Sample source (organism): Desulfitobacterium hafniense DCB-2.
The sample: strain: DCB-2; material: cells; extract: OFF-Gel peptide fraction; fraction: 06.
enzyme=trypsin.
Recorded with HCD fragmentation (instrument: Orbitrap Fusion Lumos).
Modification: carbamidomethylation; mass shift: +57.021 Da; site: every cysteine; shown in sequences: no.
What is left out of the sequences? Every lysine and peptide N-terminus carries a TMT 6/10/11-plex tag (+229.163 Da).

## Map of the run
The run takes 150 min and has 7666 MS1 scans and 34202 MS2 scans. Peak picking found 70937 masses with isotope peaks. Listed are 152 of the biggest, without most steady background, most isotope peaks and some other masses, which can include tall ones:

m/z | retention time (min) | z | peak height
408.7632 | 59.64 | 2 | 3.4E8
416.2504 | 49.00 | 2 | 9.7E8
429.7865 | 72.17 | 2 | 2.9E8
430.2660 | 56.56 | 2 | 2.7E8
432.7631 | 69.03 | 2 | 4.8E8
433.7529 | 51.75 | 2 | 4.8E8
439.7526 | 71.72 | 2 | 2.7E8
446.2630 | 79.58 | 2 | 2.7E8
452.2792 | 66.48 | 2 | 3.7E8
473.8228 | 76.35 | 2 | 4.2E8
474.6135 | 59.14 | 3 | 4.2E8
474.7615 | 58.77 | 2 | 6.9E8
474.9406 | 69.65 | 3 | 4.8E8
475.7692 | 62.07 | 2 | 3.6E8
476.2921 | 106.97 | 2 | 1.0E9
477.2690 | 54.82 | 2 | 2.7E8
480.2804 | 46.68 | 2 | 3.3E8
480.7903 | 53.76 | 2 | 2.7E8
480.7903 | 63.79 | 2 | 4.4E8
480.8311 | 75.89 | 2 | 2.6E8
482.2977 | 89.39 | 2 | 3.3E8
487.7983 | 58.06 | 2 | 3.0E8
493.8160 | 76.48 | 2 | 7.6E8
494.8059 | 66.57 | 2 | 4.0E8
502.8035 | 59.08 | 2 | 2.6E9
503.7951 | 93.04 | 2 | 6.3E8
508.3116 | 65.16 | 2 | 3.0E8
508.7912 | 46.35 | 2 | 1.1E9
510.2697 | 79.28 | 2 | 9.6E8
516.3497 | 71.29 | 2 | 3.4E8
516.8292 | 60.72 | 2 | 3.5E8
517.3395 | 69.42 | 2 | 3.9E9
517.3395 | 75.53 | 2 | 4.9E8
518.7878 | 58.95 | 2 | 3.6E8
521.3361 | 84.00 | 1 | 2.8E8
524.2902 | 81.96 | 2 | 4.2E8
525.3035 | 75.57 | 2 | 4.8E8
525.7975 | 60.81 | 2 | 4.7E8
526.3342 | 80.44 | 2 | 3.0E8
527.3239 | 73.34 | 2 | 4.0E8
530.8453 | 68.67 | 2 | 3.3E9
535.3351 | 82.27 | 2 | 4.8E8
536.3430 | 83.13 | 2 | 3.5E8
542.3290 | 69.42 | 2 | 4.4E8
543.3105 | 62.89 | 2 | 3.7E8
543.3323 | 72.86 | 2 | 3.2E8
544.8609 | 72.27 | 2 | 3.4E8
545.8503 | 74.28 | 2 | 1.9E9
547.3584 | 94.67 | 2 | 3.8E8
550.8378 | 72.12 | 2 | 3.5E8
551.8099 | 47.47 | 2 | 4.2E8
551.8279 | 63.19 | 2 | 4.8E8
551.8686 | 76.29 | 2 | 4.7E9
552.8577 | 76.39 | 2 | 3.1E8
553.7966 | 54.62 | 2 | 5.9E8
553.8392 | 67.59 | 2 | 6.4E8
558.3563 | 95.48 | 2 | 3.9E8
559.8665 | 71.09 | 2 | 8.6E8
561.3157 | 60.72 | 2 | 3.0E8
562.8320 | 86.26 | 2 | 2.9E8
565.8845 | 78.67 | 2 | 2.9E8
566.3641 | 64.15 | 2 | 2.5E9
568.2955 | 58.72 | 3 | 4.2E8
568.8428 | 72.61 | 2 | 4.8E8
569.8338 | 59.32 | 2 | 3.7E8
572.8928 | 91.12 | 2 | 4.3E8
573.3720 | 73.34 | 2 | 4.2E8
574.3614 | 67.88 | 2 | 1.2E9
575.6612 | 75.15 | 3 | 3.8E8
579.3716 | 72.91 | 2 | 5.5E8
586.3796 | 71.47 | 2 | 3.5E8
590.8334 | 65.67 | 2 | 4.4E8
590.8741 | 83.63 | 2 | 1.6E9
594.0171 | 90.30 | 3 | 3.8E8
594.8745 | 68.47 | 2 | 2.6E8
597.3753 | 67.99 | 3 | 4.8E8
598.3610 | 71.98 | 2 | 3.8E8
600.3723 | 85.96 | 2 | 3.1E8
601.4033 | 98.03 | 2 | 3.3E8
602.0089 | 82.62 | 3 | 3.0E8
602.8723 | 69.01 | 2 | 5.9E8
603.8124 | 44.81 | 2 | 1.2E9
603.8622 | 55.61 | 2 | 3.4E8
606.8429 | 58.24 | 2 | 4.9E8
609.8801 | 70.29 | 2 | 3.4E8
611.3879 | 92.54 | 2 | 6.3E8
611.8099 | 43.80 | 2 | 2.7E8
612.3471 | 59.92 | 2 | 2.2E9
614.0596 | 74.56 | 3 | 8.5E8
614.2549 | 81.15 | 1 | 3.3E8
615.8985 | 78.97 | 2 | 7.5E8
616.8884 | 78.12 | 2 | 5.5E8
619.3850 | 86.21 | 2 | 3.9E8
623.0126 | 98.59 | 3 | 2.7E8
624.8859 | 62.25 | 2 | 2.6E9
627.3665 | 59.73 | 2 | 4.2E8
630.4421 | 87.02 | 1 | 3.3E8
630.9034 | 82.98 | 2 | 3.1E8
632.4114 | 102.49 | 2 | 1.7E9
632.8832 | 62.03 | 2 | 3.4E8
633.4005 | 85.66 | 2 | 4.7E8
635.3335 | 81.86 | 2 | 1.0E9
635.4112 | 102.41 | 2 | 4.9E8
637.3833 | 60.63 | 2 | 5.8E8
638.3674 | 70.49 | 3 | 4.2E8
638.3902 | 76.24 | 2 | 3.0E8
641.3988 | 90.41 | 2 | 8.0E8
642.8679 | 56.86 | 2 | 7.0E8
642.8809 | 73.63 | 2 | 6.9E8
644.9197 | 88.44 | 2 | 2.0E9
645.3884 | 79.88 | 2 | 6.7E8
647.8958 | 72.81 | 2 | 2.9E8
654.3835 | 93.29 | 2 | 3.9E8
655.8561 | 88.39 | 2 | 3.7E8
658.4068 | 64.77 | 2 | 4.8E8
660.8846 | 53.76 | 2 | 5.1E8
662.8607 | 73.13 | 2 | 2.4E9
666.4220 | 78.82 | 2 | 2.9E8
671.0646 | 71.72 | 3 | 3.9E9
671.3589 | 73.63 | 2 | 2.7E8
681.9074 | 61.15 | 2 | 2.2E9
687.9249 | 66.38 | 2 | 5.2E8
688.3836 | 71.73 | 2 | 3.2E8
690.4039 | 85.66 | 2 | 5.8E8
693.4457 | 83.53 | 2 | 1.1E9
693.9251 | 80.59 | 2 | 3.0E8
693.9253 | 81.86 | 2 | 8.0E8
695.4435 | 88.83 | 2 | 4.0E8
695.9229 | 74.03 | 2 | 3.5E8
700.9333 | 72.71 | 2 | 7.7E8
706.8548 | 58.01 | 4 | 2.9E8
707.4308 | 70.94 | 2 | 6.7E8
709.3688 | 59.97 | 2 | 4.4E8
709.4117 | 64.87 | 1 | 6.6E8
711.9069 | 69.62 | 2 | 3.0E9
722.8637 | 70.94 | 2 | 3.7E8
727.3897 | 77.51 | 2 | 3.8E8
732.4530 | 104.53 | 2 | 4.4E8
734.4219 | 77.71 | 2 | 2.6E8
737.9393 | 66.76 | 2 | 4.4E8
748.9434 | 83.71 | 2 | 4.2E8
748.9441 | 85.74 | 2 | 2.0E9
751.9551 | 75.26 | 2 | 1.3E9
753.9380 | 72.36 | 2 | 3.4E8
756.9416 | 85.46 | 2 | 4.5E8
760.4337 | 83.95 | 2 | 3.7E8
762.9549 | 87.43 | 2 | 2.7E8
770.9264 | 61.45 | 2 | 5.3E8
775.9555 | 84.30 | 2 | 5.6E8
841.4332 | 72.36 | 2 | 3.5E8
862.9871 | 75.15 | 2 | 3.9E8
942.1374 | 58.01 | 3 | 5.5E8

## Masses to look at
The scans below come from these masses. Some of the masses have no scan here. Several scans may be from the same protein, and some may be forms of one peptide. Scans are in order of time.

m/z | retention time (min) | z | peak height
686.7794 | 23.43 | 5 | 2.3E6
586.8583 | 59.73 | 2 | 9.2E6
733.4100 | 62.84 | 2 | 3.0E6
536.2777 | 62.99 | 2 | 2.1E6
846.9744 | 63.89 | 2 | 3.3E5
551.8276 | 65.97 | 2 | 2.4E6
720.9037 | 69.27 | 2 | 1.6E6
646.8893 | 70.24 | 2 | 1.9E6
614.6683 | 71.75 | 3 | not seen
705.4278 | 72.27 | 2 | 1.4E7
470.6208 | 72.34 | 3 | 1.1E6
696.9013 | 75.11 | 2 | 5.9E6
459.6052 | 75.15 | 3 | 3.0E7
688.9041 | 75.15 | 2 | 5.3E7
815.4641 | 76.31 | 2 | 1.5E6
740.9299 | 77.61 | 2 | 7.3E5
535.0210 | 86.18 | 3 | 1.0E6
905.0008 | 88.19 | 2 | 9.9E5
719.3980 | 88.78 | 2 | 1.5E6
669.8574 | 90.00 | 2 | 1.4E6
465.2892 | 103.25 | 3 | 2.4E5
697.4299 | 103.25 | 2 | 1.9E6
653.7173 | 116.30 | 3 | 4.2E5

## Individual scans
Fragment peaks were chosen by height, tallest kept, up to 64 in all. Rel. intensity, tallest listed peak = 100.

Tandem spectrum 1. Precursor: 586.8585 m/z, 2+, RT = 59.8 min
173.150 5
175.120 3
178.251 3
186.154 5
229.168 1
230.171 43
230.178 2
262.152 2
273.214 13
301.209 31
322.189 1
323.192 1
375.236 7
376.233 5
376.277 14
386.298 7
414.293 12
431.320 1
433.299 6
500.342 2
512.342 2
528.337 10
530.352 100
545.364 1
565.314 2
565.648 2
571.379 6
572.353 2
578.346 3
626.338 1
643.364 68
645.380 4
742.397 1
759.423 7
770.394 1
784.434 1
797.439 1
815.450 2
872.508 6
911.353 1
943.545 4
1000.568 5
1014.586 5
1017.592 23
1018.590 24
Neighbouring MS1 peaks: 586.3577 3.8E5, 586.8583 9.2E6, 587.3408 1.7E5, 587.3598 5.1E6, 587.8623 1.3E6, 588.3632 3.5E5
Top hit: AINDPGK
Est. probability: 0.99
From: Hydrogenase, Fe-only (Dhaf_2037, B8FRF9)
Fragment matches: 376.277 = y1, 433.299 = y2, 530.352 = y3, 645.380 = y4, 323.192 = y4 2+, 759.423 = y5, 872.508 = y6, 301.209 = b1, 414.293 = b2, 528.337 = b3, 643.364 = b4, 797.439 = b6, 512.342 = y3-H2O, 742.397 = y5-NH3, 626.338 = b4-NH3, 273.214 = a1, 386.298 = a2, 500.342 = a3, 578.346 = precursor-NH3 2+, 230.171 = tag ion

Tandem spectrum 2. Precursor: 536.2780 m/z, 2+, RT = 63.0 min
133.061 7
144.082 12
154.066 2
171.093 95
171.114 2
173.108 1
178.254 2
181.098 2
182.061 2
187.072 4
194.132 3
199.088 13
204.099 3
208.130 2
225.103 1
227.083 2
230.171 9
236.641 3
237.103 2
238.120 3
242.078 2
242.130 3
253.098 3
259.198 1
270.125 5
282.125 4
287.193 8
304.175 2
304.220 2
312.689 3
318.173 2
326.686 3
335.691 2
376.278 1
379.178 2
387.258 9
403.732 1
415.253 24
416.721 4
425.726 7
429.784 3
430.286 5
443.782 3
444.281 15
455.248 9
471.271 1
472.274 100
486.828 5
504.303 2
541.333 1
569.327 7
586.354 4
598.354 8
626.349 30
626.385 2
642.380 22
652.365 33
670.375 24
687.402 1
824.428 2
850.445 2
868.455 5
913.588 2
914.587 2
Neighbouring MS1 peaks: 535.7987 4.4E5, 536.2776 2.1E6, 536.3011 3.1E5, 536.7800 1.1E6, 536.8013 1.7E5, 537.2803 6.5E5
Top hit: none found

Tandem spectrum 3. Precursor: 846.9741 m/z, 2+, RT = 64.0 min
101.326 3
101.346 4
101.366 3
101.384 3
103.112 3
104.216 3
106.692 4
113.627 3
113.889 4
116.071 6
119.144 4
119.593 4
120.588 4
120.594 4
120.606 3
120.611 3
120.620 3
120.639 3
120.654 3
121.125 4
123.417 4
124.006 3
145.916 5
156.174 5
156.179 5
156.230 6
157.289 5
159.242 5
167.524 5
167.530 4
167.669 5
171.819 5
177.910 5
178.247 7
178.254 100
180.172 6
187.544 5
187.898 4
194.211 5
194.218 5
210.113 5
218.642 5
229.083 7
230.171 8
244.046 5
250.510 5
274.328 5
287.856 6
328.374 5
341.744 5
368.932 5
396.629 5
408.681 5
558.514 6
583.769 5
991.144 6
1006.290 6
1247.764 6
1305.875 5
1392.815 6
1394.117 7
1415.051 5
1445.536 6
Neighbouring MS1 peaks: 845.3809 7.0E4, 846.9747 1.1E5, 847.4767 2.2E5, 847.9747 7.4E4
Top hit: unidentified

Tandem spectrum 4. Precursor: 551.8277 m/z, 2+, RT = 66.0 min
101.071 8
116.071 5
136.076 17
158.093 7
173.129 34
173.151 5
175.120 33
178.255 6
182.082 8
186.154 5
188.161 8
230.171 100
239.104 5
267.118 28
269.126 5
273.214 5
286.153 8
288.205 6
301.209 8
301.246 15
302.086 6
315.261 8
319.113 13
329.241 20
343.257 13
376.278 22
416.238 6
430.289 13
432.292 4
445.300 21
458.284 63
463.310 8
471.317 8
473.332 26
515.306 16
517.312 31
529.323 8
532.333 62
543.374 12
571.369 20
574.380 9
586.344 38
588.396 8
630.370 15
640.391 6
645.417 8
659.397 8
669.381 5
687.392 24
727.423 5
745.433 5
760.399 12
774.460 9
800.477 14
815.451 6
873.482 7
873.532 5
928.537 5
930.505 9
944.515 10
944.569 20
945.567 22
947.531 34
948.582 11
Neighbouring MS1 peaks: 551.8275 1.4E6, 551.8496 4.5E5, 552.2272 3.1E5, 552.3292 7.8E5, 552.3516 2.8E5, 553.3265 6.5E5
Top hit: LQDTLQR
Est. probability: 0.80
Lower-ranked matches: IQDTLQR 0.15
Mass alone cannot separate the I and L versions.
From: Stage IV sporulation protein A (Dhaf_3378, B8G2P6)
Fragment matches for the first candidate: 175.120 = y1, 517.312 = y4, 760.399 = y6, 343.257 = b1, 471.317 = b2, 586.344 = b3, 687.392 = b4, 800.477 = b5, 928.537 = b6, 158.093 = y1-NH3, 286.153 = y2-NH3, 669.381 = b4-H2O, 315.261 = a1, 659.397 = a4, 101.071 = imm. Q, 230.171 = tag ion

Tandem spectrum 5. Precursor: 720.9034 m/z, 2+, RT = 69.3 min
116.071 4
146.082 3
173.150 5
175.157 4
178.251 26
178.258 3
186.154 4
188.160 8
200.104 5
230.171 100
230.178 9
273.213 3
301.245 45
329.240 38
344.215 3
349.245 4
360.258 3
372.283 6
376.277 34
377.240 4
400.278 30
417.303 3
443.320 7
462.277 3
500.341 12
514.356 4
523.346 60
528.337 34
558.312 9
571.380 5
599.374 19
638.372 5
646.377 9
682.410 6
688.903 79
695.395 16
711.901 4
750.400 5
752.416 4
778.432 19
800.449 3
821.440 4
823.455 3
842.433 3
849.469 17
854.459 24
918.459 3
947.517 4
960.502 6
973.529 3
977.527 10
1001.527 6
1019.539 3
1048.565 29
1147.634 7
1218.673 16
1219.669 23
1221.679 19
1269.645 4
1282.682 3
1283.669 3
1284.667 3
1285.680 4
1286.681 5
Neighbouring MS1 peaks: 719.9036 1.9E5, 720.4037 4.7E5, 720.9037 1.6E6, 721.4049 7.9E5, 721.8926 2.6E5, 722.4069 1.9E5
Top hit: VAQAM(+15.99)GDFK
Est. probability: 0.99
From: Putative cell wall binding repeat 2-containing protein (Dhaf_2155, B8FS51)
Fragment matches: 376.277 = y1, 523.346 = y2, 638.372 = y3, 695.395 = y4, 842.433 = y5, 329.240 = b1, 400.278 = b2, 528.337 = b3, 599.374 = b4, 918.459 = b7, 778.432 = y5-CH4SO, 849.469 = y6-CH4SO, 977.527 = y7-CH4SO, 1048.565 = y8-CH4SO, 682.410 = b5-CH4SO, 854.459 = b7-CH4SO, 1001.527 = b8-CH4SO, 301.245 = a1, 372.283 = a2, 500.341 = a3, 571.380 = a4, 688.903 = precursor-CH4SO 2+, 711.901 = precursor-H2O 2+, 230.171 = tag ion

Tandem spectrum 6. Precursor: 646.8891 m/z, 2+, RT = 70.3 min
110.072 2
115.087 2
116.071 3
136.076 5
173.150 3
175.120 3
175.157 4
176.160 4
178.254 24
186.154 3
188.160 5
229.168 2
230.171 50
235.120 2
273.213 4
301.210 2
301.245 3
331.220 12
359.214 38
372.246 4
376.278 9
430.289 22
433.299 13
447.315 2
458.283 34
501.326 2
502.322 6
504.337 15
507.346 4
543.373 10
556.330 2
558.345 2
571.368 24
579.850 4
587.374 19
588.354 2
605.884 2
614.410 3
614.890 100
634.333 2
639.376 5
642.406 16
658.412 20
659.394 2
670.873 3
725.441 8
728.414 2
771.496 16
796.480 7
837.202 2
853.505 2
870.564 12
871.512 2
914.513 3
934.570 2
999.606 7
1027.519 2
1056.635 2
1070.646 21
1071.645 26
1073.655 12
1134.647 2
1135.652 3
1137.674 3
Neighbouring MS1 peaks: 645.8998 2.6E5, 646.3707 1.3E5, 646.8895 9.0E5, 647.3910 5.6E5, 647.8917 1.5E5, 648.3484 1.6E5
Top hit: EVLAM(+15.99)AGK
Est. probability: 0.45
Lower-ranked matches: EVIAM(+15.99)AGK 0.45
Mass alone cannot separate the I and L versions.
From: UDP-glucose 4-epimerase (Dhaf_4455, B8FVQ7)
Fragment matches for the first candidate: 376.278 = y1, 433.299 = y2, 504.337 = y3, 934.570 = y7, 359.214 = b1, 458.283 = b2, 571.368 = b3, 642.406 = b4, 587.374 = y4-CH4SO, 658.412 = y5-CH4SO, 771.496 = y6-CH4SO, 870.564 = y7-CH4SO, 725.441 = b5-CH4SO, 796.480 = b6-CH4SO, 853.505 = b7-CH4SO, 331.220 = a1, 430.289 = a2, 543.373 = a3, 614.410 = a4, 614.890 = precursor-CH4SO 2+, 230.171 = tag ion

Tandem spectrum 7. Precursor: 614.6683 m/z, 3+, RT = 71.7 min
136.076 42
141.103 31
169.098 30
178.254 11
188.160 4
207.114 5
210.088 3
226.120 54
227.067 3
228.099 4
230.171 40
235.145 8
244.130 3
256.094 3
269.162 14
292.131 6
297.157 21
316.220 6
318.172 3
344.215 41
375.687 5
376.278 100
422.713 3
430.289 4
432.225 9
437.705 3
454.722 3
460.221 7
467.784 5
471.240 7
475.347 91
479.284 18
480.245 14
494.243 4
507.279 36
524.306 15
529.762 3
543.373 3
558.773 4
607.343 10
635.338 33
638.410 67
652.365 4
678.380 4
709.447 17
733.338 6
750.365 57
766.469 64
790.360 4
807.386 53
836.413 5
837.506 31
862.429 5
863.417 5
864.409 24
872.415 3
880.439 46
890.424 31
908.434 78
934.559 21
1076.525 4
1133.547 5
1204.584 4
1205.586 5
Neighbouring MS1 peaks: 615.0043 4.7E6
Top hit: NYQDGTPAGAYVK
Est. probability: 0.99
From: Nitroreductase (Dhaf_1183, B8G126)
Fragment matches: 376.278 = y1, 475.347 = y2, 638.410 = y3, 709.447 = y4, 766.469 = y5, 837.506 = y6, 934.559 = y7, 467.784 = y7 2+, 344.215 = b1, 507.279 = b2, 635.338 = b3, 750.365 = b4, 807.386 = b5, 908.434 = b6, 1076.525 = b8, 1133.547 = b9, 1204.584 = b10, 733.338 = b4-NH3, 790.360 = b5-NH3, 890.424 = b6-H2O, 316.220 = a1, 479.284 = a2, 607.343 = a3, 880.439 = a6, 141.103 = internal PA-CO, 169.098 = internal PA, 226.120 = internal PAG, 292.131 = internal YQ, 297.157 = internal PAGA, 460.221 = internal PAGAY, 136.076 = imm. Y, 230.171 = tag ion, 1205.586 = b10 13C

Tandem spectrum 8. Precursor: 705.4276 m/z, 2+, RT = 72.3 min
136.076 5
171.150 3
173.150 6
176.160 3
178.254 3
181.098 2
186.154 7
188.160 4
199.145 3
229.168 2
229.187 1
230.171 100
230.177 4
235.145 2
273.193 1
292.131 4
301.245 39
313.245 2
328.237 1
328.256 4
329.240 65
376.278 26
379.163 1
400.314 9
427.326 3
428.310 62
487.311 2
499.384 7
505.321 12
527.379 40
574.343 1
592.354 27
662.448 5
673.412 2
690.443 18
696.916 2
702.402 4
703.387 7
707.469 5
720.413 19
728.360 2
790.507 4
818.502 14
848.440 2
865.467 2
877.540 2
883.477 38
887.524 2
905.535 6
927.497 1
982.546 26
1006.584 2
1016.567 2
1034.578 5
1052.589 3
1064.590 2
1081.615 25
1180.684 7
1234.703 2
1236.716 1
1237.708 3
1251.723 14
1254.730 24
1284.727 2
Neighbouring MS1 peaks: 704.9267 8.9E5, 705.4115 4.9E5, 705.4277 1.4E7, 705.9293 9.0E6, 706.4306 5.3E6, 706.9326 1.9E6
Top hit: VVVYQSEK
Est. probability: 0.99
From: Cupin 2 conserved barrel domain protein (Dhaf_4381, B8FVI4)
Fragment matches: 376.278 = y1, 505.321 = y2, 592.354 = y3, 720.413 = y4, 883.477 = y5, 982.546 = y6, 1081.615 = y7, 329.240 = b1, 428.310 = b2, 527.379 = b3, 690.443 = b4, 818.502 = b5, 905.535 = b6, 1034.578 = b7, 487.311 = y2-H2O, 574.343 = y3-H2O, 702.402 = y4-H2O, 703.387 = y4-NH3, 865.467 = y5-H2O, 1064.590 = y7-NH3, 887.524 = b6-H2O, 1016.567 = b7-H2O, 301.245 = a1, 400.314 = a2, 499.384 = a3, 662.448 = a4, 790.507 = a5, 877.540 = a6, 1006.584 = a7, 696.916 = precursor-NH3 2+, 171.150 = internal VV-CO, 199.145 = internal VV, 292.131 = internal YQ, 379.163 = internal YQS, 136.076 = imm. Y, 230.171 = tag ion

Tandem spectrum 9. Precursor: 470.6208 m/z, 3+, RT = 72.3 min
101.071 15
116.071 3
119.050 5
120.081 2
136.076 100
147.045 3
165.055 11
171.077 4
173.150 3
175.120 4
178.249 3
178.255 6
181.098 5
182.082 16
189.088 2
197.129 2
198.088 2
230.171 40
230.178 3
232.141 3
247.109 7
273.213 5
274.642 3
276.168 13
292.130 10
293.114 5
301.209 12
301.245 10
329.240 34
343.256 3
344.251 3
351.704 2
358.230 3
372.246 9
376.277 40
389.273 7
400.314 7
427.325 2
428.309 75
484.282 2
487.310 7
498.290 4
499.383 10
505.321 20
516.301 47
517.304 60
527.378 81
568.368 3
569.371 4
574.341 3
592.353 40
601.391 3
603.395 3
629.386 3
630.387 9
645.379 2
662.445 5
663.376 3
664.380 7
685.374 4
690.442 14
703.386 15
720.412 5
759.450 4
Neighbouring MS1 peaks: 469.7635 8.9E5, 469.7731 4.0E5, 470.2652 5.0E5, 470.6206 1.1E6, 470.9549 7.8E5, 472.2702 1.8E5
The same neutral mass as scan 8, at another charge and at about the same time. Recurring here: that scan's b1, b2, b3, b4, y1, y2, y3 and y4.
Top hit: VVVYQSEK
Est. probability: 0.99
From: Cupin 2 conserved barrel domain protein (Dhaf_4381, B8FVI4)
Fragment matches: 376.277 = y1, 505.321 = y2, 592.353 = y3, 720.412 = y4, 329.240 = b1, 428.309 = b2, 527.378 = b3, 690.442 = b4, 487.310 = y2-H2O, 574.341 = y3-H2O, 703.386 = y4-NH3, 351.704 = y4-H2O 2+, 301.245 = a1, 400.314 = a2, 499.383 = a3, 662.445 = a4, 292.130 = internal YQ, 101.071 = imm. Q, 136.076 = imm. Y, 230.171 = tag ion

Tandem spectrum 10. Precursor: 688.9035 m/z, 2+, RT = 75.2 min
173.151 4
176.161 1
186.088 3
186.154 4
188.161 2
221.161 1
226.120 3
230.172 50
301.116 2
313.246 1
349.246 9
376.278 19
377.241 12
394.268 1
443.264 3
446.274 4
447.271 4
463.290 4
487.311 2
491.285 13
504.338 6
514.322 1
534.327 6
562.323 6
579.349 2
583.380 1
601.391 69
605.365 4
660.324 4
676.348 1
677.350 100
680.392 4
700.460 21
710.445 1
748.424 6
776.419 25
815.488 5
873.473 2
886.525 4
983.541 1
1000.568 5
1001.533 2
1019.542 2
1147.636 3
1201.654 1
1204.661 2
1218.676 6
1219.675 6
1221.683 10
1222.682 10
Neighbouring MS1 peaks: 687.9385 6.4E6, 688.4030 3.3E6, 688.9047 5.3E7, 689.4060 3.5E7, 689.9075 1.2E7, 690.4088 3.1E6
Top hit: FNADVPQK
Est. probability: 0.99
From: Cupin 2 conserved barrel domain protein (Dhaf_4381, B8FVI4)
Fragment matches: 376.278 = y1, 504.338 = y2, 601.391 = y3, 700.460 = y4, 815.488 = y5, 886.525 = y6, 1000.568 = y7, 377.241 = b1, 491.285 = b2, 562.323 = b3, 677.350 = b4, 776.419 = b5, 873.473 = b6, 1001.533 = b7, 487.311 = y2-NH3, 583.380 = y3-H2O, 983.541 = y7-NH3, 660.324 = b4-NH3, 349.246 = a1, 463.290 = a2, 534.327 = a3, 748.424 = a5, 680.392 = precursor-NH3 2+, 186.088 = internal NA, 226.120 = internal PQ, 301.116 = internal NAD, 230.172 = tag ion

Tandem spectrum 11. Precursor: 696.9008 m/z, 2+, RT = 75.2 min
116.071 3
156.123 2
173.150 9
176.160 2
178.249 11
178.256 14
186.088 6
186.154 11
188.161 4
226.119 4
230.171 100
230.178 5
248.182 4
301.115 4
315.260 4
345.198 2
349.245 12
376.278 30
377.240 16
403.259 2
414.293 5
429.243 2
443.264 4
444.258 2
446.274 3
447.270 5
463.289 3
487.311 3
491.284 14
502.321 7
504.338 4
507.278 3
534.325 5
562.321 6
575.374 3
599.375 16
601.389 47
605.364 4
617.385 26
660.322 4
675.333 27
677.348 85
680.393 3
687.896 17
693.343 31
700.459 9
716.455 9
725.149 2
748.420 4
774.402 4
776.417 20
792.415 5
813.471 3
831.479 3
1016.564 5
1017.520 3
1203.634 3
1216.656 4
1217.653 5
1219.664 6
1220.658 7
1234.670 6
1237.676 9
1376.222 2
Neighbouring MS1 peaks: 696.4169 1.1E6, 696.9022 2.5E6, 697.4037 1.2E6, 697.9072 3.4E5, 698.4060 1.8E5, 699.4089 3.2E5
Relative to scan 10, the neutral mass is about 15.99 Da heavier. The peaks in common include that scan's b1, b2, b3, b4, b5, y1 and y2. Shifted by that mass: scan 10's b7 to 1017.520, y3 to 617.385, y4 to 716.455, y5 to 831.479, y7 to 1016.564.
Top hit: FNADVP(+15.99)QK
Est. probability: 0.75
From: Cupin 2 conserved barrel domain protein (Dhaf_4381, B8FVI4), if the peptide is right
Fragment matches: 376.278 = y1, 504.338 = y2, 617.385 = y3, 716.455 = y4, 831.479 = y5, 1016.564 = y7, 377.240 = b1, 491.284 = b2, 562.321 = b3, 677.348 = b4, 776.417 = b5, 1017.520 = b7, 487.311 = y2-NH3, 599.375 = y3-H2O, 813.471 = y5-H2O, 660.322 = b4-NH3, 349.245 = a1, 463.289 = a2, 534.325 = a3, 748.420 = a5, 687.896 = precursor-H2O 2+, 301.115 = internal NAD, 230.171 = tag ion

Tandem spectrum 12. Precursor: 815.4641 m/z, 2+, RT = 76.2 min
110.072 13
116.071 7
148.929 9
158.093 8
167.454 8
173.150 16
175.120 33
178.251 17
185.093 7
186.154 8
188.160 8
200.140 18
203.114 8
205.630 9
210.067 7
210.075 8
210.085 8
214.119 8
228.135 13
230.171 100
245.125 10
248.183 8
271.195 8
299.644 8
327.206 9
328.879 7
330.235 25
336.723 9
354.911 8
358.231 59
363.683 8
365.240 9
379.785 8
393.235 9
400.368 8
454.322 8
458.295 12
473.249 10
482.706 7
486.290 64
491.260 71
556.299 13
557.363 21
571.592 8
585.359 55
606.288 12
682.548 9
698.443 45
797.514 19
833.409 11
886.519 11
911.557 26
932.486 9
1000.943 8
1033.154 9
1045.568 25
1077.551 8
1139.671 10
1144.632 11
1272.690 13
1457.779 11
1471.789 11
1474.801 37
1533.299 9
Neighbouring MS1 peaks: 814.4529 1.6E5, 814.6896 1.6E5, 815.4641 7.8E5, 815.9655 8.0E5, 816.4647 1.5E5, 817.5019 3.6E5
Top hit: QQVLVNIDQTSR
Est. probability: 0.99
From: Hydrogenase, Fe-only (Dhaf_2037, B8FRF9)
Fragment matches: 175.120 = y1, 491.260 = y4, 606.288 = y5, 833.409 = y7, 932.486 = y8, 1045.568 = y9, 1144.632 = y10, 1272.690 = y11, 358.231 = b1, 486.290 = b2, 585.359 = b3, 698.443 = b4, 797.514 = b5, 911.557 = b6, 1139.671 = b8, 158.093 = y1-NH3, 245.125 = y2-NH3, 473.249 = y4-H2O, 330.235 = a1, 458.295 = a2, 557.363 = a3, 200.140 = internal QV-CO, 214.119 = internal VN, 228.135 = internal QV, 327.206 = internal LVN, 230.171 = tag ion

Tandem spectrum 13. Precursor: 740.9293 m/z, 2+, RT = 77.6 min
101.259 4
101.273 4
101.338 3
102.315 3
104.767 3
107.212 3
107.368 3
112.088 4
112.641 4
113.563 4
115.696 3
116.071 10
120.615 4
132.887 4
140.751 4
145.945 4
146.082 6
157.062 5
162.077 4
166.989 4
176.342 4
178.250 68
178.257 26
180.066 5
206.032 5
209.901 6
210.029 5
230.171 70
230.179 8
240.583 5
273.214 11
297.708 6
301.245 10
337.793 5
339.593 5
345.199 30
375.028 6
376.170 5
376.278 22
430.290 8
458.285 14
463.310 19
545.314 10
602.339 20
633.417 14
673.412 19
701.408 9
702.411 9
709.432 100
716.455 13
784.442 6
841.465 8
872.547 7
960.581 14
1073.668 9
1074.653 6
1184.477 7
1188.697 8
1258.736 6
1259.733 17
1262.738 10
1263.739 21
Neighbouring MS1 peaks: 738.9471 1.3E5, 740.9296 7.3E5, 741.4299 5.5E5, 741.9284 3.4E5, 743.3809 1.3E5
Top hit: DISGVM(+15.99)GISK
Est. probability: 0.95
From: Transcriptional regulator, TetR family (Dhaf_1960, B8FR85)
Fragment matches: 376.278 = y1, 463.310 = y2, 633.417 = y4, 345.199 = b1, 458.285 = b2, 545.314 = b3, 602.339 = b4, 701.408 = b5, 716.455 = y5-CH4SO, 872.547 = y7-CH4SO, 784.442 = b6-CH4SO, 841.465 = b7-CH4SO, 430.290 = a2, 673.412 = a5, 230.171 = tag ion

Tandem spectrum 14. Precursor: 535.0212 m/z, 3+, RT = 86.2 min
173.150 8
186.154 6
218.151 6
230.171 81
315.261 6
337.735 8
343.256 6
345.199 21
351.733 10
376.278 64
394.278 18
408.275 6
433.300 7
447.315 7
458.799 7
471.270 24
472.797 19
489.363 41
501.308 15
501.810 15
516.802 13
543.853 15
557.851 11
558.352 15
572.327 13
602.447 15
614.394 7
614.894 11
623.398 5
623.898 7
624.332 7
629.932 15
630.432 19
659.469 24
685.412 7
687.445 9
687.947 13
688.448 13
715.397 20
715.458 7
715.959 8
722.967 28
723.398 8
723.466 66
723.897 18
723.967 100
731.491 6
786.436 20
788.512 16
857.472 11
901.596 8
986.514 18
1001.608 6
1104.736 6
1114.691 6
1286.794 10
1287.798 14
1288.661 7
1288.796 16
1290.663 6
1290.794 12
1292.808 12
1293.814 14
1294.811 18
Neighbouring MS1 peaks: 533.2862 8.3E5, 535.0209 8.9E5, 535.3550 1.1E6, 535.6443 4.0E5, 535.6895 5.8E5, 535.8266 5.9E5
Top hit: DKIEGLLK
Est. probability: 0.99
From: Protein O-D-mannosyltransferase (Dhaf_4667, B8FXR3)
Fragment matches: 376.278 = y1, 489.363 = y2, 602.447 = y3, 659.469 = y4, 788.512 = y5, 901.596 = y6, 629.932 = y7 2+, 345.199 = b1, 351.733 = b2 2+, 408.275 = b3 2+, 472.797 = b4 2+, 1001.608 = b5, 501.308 = b5 2+, 1114.691 = b6, 557.851 = b6 2+, 614.394 = b7 2+, 230.171 = tag ion, 501.810 = b5 2+ 13C, 558.352 = b6 2+ 13C, 614.894 = b7 2+ 13C, 630.432 = y7 2+ 13C

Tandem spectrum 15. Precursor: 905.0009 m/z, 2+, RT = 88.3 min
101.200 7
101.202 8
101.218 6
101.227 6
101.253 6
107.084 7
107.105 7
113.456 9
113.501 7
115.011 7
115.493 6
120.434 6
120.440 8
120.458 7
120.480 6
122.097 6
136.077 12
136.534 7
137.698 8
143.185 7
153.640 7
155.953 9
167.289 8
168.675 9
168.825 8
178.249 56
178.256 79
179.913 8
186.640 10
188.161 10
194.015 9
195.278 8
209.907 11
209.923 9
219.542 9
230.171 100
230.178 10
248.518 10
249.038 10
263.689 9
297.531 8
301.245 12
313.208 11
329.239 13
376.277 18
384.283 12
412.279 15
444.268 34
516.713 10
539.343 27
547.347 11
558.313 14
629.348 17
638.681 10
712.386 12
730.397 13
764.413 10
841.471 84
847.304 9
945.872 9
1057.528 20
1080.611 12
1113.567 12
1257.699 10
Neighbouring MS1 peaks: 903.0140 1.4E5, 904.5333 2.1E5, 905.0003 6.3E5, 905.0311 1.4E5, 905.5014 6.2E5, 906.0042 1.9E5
Top hit: VDNATYYTIYK
Est. probability: 0.99
From: Putative cell wall binding repeat 2-containing protein (Dhaf_2155, B8FS51)
Fragment matches: 376.277 = y1, 539.343 = y2, 329.239 = b1, 444.268 = b2, 558.313 = b3, 629.348 = b4, 730.397 = b5, 712.386 = b5-H2O, 301.245 = a1, 136.077 = imm. Y, 230.171 = tag ion

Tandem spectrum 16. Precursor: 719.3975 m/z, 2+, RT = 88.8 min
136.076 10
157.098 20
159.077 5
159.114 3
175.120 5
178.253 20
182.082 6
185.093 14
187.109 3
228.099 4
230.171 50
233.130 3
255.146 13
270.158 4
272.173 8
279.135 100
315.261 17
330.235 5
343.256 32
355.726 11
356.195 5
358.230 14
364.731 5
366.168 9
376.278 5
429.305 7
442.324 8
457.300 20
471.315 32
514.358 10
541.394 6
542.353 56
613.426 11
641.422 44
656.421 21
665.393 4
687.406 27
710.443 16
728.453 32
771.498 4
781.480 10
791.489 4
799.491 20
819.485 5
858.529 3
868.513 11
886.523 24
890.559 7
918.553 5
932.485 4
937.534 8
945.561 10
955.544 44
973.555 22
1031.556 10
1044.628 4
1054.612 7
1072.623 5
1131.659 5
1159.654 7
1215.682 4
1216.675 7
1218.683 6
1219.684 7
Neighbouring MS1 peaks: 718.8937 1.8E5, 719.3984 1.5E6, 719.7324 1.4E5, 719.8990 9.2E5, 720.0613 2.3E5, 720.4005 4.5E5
Top hit: IQAVSASSVSPY
Est. probability: 0.99
From: Putative cell wall binding repeat 2-containing protein (Dhaf_2155, B8FS51)
Fragment matches: 182.082 = y1, 279.135 = y2, 366.168 = y3, 343.256 = b1, 471.315 = b2, 542.353 = b3, 641.422 = b4, 728.453 = b5, 799.491 = b6, 886.523 = b7, 973.555 = b8, 1072.623 = b9, 1159.654 = b10, 710.443 = b5-H2O, 781.480 = b6-H2O, 868.513 = b7-H2O, 955.544 = b8-H2O, 1054.612 = b9-H2O, 315.261 = a1, 514.358 = a3, 613.426 = a4, 771.498 = a6, 858.529 = a7, 945.561 = a8, 1044.628 = a9, 1131.659 = a10, 157.098 = internal SP-CO, 159.077 = internal SA, 159.114 = internal VS-CO, 185.093 = internal SP, 187.109 = internal VS, 136.076 = imm. Y, 230.171 = tag ion

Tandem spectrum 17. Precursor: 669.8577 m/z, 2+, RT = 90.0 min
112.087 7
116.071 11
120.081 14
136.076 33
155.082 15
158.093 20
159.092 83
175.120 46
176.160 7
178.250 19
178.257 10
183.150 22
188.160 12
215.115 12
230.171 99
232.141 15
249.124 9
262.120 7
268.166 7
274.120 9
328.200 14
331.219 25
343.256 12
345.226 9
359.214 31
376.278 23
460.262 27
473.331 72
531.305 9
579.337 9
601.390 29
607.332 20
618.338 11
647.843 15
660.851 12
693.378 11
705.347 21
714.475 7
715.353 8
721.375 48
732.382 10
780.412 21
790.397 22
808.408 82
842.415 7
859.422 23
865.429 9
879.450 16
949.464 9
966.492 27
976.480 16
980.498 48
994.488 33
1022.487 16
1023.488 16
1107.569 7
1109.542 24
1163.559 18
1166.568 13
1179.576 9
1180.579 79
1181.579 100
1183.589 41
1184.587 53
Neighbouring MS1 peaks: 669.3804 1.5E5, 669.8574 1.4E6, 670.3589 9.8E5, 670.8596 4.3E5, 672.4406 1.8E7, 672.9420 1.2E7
Top hit: ETFNSWLGR
Est. probability: 0.99
From: Ribosomal RNA small subunit methyltransferase H (rsmH, B8FT64)
Fragment matches: 175.120 = y1, 232.141 = y2, 345.226 = y3, 531.305 = y4, 618.338 = y5, 732.382 = y6, 879.450 = y7, 980.498 = y8, 359.214 = b1, 460.262 = b2, 607.332 = b3, 721.375 = b4, 808.408 = b5, 994.488 = b6, 1107.569 = b7, 158.093 = y1-NH3, 215.115 = y2-NH3, 328.200 = y3-NH3, 715.353 = y6-NH3, 790.397 = b5-H2O, 976.480 = b6-H2O, 331.219 = a1, 579.337 = a3, 693.378 = a4, 780.412 = a5, 966.492 = a6, 660.851 = precursor-H2O 2+, 249.124 = internal TF, 262.120 = internal FN, 274.120 = internal SW, 112.087 = imm. R-NH3, 120.081 = imm. F, 159.092 = imm. W, 230.171 = tag ion

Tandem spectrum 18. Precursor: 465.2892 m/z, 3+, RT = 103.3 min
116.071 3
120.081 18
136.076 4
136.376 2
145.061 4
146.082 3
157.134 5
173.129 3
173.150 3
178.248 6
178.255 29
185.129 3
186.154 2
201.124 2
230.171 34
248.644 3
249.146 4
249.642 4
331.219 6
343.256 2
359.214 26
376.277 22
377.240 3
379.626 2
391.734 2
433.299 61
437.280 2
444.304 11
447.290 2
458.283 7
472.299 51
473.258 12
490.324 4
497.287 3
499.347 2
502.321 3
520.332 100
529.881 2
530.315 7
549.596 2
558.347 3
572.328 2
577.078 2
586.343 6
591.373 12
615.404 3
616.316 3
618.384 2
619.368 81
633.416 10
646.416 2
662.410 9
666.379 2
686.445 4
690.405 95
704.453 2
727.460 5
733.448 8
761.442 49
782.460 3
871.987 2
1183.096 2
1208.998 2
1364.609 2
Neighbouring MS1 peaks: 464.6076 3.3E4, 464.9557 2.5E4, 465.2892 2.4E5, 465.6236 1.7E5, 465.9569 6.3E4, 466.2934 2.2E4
Top hit: ELFAALSGK
Est. probability: 0.99
From: Hydrogenase, Fe-only (Dhaf_2037, B8FRF9)
Fragment matches: 376.277 = y1, 433.299 = y2, 520.332 = y3, 633.416 = y4, 704.453 = y5, 359.214 = b1, 472.299 = b2, 619.368 = b3, 690.405 = b4, 761.442 = b5, 502.321 = y3-H2O, 615.404 = y4-H2O, 686.445 = y5-H2O, 331.219 = a1, 444.304 = a2, 591.373 = a3, 662.410 = a4, 733.448 = a5, 145.061 = internal SG, 157.134 = internal AL-CO, 173.129 = internal LS-CO, 185.129 = internal AL, 201.124 = internal LS, 120.081 = imm. F, 230.171 = tag ion

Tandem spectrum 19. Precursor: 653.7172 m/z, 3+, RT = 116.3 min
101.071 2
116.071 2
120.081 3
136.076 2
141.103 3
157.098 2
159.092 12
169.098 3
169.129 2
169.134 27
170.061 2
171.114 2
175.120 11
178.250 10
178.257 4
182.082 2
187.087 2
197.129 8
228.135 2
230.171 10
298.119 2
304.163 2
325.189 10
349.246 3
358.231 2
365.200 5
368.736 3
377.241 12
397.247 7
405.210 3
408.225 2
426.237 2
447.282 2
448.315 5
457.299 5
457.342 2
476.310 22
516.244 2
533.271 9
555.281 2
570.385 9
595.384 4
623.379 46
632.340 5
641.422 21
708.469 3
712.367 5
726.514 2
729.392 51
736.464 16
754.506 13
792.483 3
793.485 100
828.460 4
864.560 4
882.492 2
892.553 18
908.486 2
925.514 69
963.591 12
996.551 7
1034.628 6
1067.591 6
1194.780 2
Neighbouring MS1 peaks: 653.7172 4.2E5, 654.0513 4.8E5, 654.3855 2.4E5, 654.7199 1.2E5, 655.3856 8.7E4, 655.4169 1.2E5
Top hit: FVFIGVAAPVPVQTER
Est. probability: 0.99
From: Cupin 2 conserved barrel domain protein (Dhaf_4381, B8FVI4)
Fragment matches: 175.120 = y1, 304.163 = y2, 405.210 = y3, 533.271 = y4, 632.340 = y5, 729.392 = y6, 365.200 = y6 2+, 828.460 = y7, 925.514 = y8, 996.551 = y9, 1067.591 = y10, 377.241 = b1, 476.310 = b2, 623.379 = b3, 736.464 = b4, 793.485 = b5, 892.553 = b6, 963.591 = b7, 1034.628 = b8, 516.244 = y4-NH3, 712.367 = y6-NH3, 908.486 = y8-NH3, 349.246 = a1, 448.315 = a2, 595.384 = a3, 708.469 = a4, 864.560 = a6, 141.103 = internal AP-CO, 157.098 = internal GV, 169.098 = internal AP, 169.134 = internal PV-CO, 171.114 = internal IG, 197.129 = internal PV, 228.135 = internal VQ, 325.189 = internal PVQ, 426.237 = internal PVQT, 555.281 = internal PVQTE, 101.071 = imm. Q, 120.081 = imm. F, 230.171 = tag ion

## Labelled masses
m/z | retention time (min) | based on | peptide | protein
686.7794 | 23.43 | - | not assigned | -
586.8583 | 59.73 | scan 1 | AINDPGK | Hydrogenase, Fe-only (B8FRF9)
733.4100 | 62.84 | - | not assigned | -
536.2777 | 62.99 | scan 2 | not assigned | -
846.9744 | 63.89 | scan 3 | not assigned | -
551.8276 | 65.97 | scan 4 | LQDTLQR (I or L uncertain) | Stage IV sporulation protein A (B8G2P6)
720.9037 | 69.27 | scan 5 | VAQAM(+15.99)GDFK | Putative cell wall binding repeat 2-containing protein (B8FS51)
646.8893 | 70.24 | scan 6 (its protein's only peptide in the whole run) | EVLAM(+15.99)AGK (I or L uncertain) | UDP-glucose 4-epimerase (B8FVQ7) (rests on one peptide)
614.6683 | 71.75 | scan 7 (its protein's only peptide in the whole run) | NYQDGTPAGAYVK | Nitroreductase (B8G126) (rests on one peptide)
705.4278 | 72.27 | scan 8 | VVVYQSEK | Cupin 2 conserved barrel domain protein (B8FVI4)
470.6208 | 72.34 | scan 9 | VVVYQSEK | Cupin 2 conserved barrel domain protein (B8FVI4)
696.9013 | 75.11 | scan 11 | FNADVP(+15.99)QK (uncertain) | Cupin 2 conserved barrel domain protein (B8FVI4), if the peptide is right
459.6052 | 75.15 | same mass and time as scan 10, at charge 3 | FNADVPQK | Cupin 2 conserved barrel domain protein (B8FVI4)
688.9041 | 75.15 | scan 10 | FNADVPQK | Cupin 2 conserved barrel domain protein (B8FVI4)
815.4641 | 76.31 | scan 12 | QQVLVNIDQTSR | Hydrogenase, Fe-only (B8FRF9)
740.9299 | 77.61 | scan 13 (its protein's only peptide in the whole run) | DISGVM(+15.99)GISK | Transcriptional regulator, TetR family (B8FR85) (rests on one peptide)
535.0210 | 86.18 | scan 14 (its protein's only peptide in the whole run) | DKIEGLLK | Protein O-D-mannosyltransferase (B8FXR3) (rests on one peptide)
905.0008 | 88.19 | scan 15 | VDNATYYTIYK | Putative cell wall binding repeat 2-containing protein (B8FS51)
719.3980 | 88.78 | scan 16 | IQAVSASSVSPY | Putative cell wall binding repeat 2-containing protein (B8FS51)
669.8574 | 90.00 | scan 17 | ETFNSWLGR | rsmH
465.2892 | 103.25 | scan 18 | ELFAALSGK | Hydrogenase, Fe-only (B8FRF9)
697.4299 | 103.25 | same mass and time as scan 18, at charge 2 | ELFAALSGK | Hydrogenase, Fe-only (B8FRF9)
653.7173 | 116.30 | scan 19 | FVFIGVAAPVPVQTER | Cupin 2 conserved barrel domain protein (B8FVI4)

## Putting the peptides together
- Scans 1, 12 and 18: 3 peptides of Hydrogenase, Fe-only (Dhaf_2037, B8FRF9). These scans cover residues 699-705, 1005-1016 and 1090-1098 of its 1150 residues.
- Scans 5, 15 and 16: 3 peptides of Putative cell wall binding repeat 2-containing protein (Dhaf_2155, B8FS51). These scans cover residues 160-168, 518-529 and 585-595 of its 649 residues.
- Scans 8, 9, 10 and 19: 3 peptides of Cupin 2 conserved barrel domain protein (Dhaf_4381, B8FVI4). These scans cover residues 14-29 and 99-114 of its 117 residues. Scan 11 may belong here too.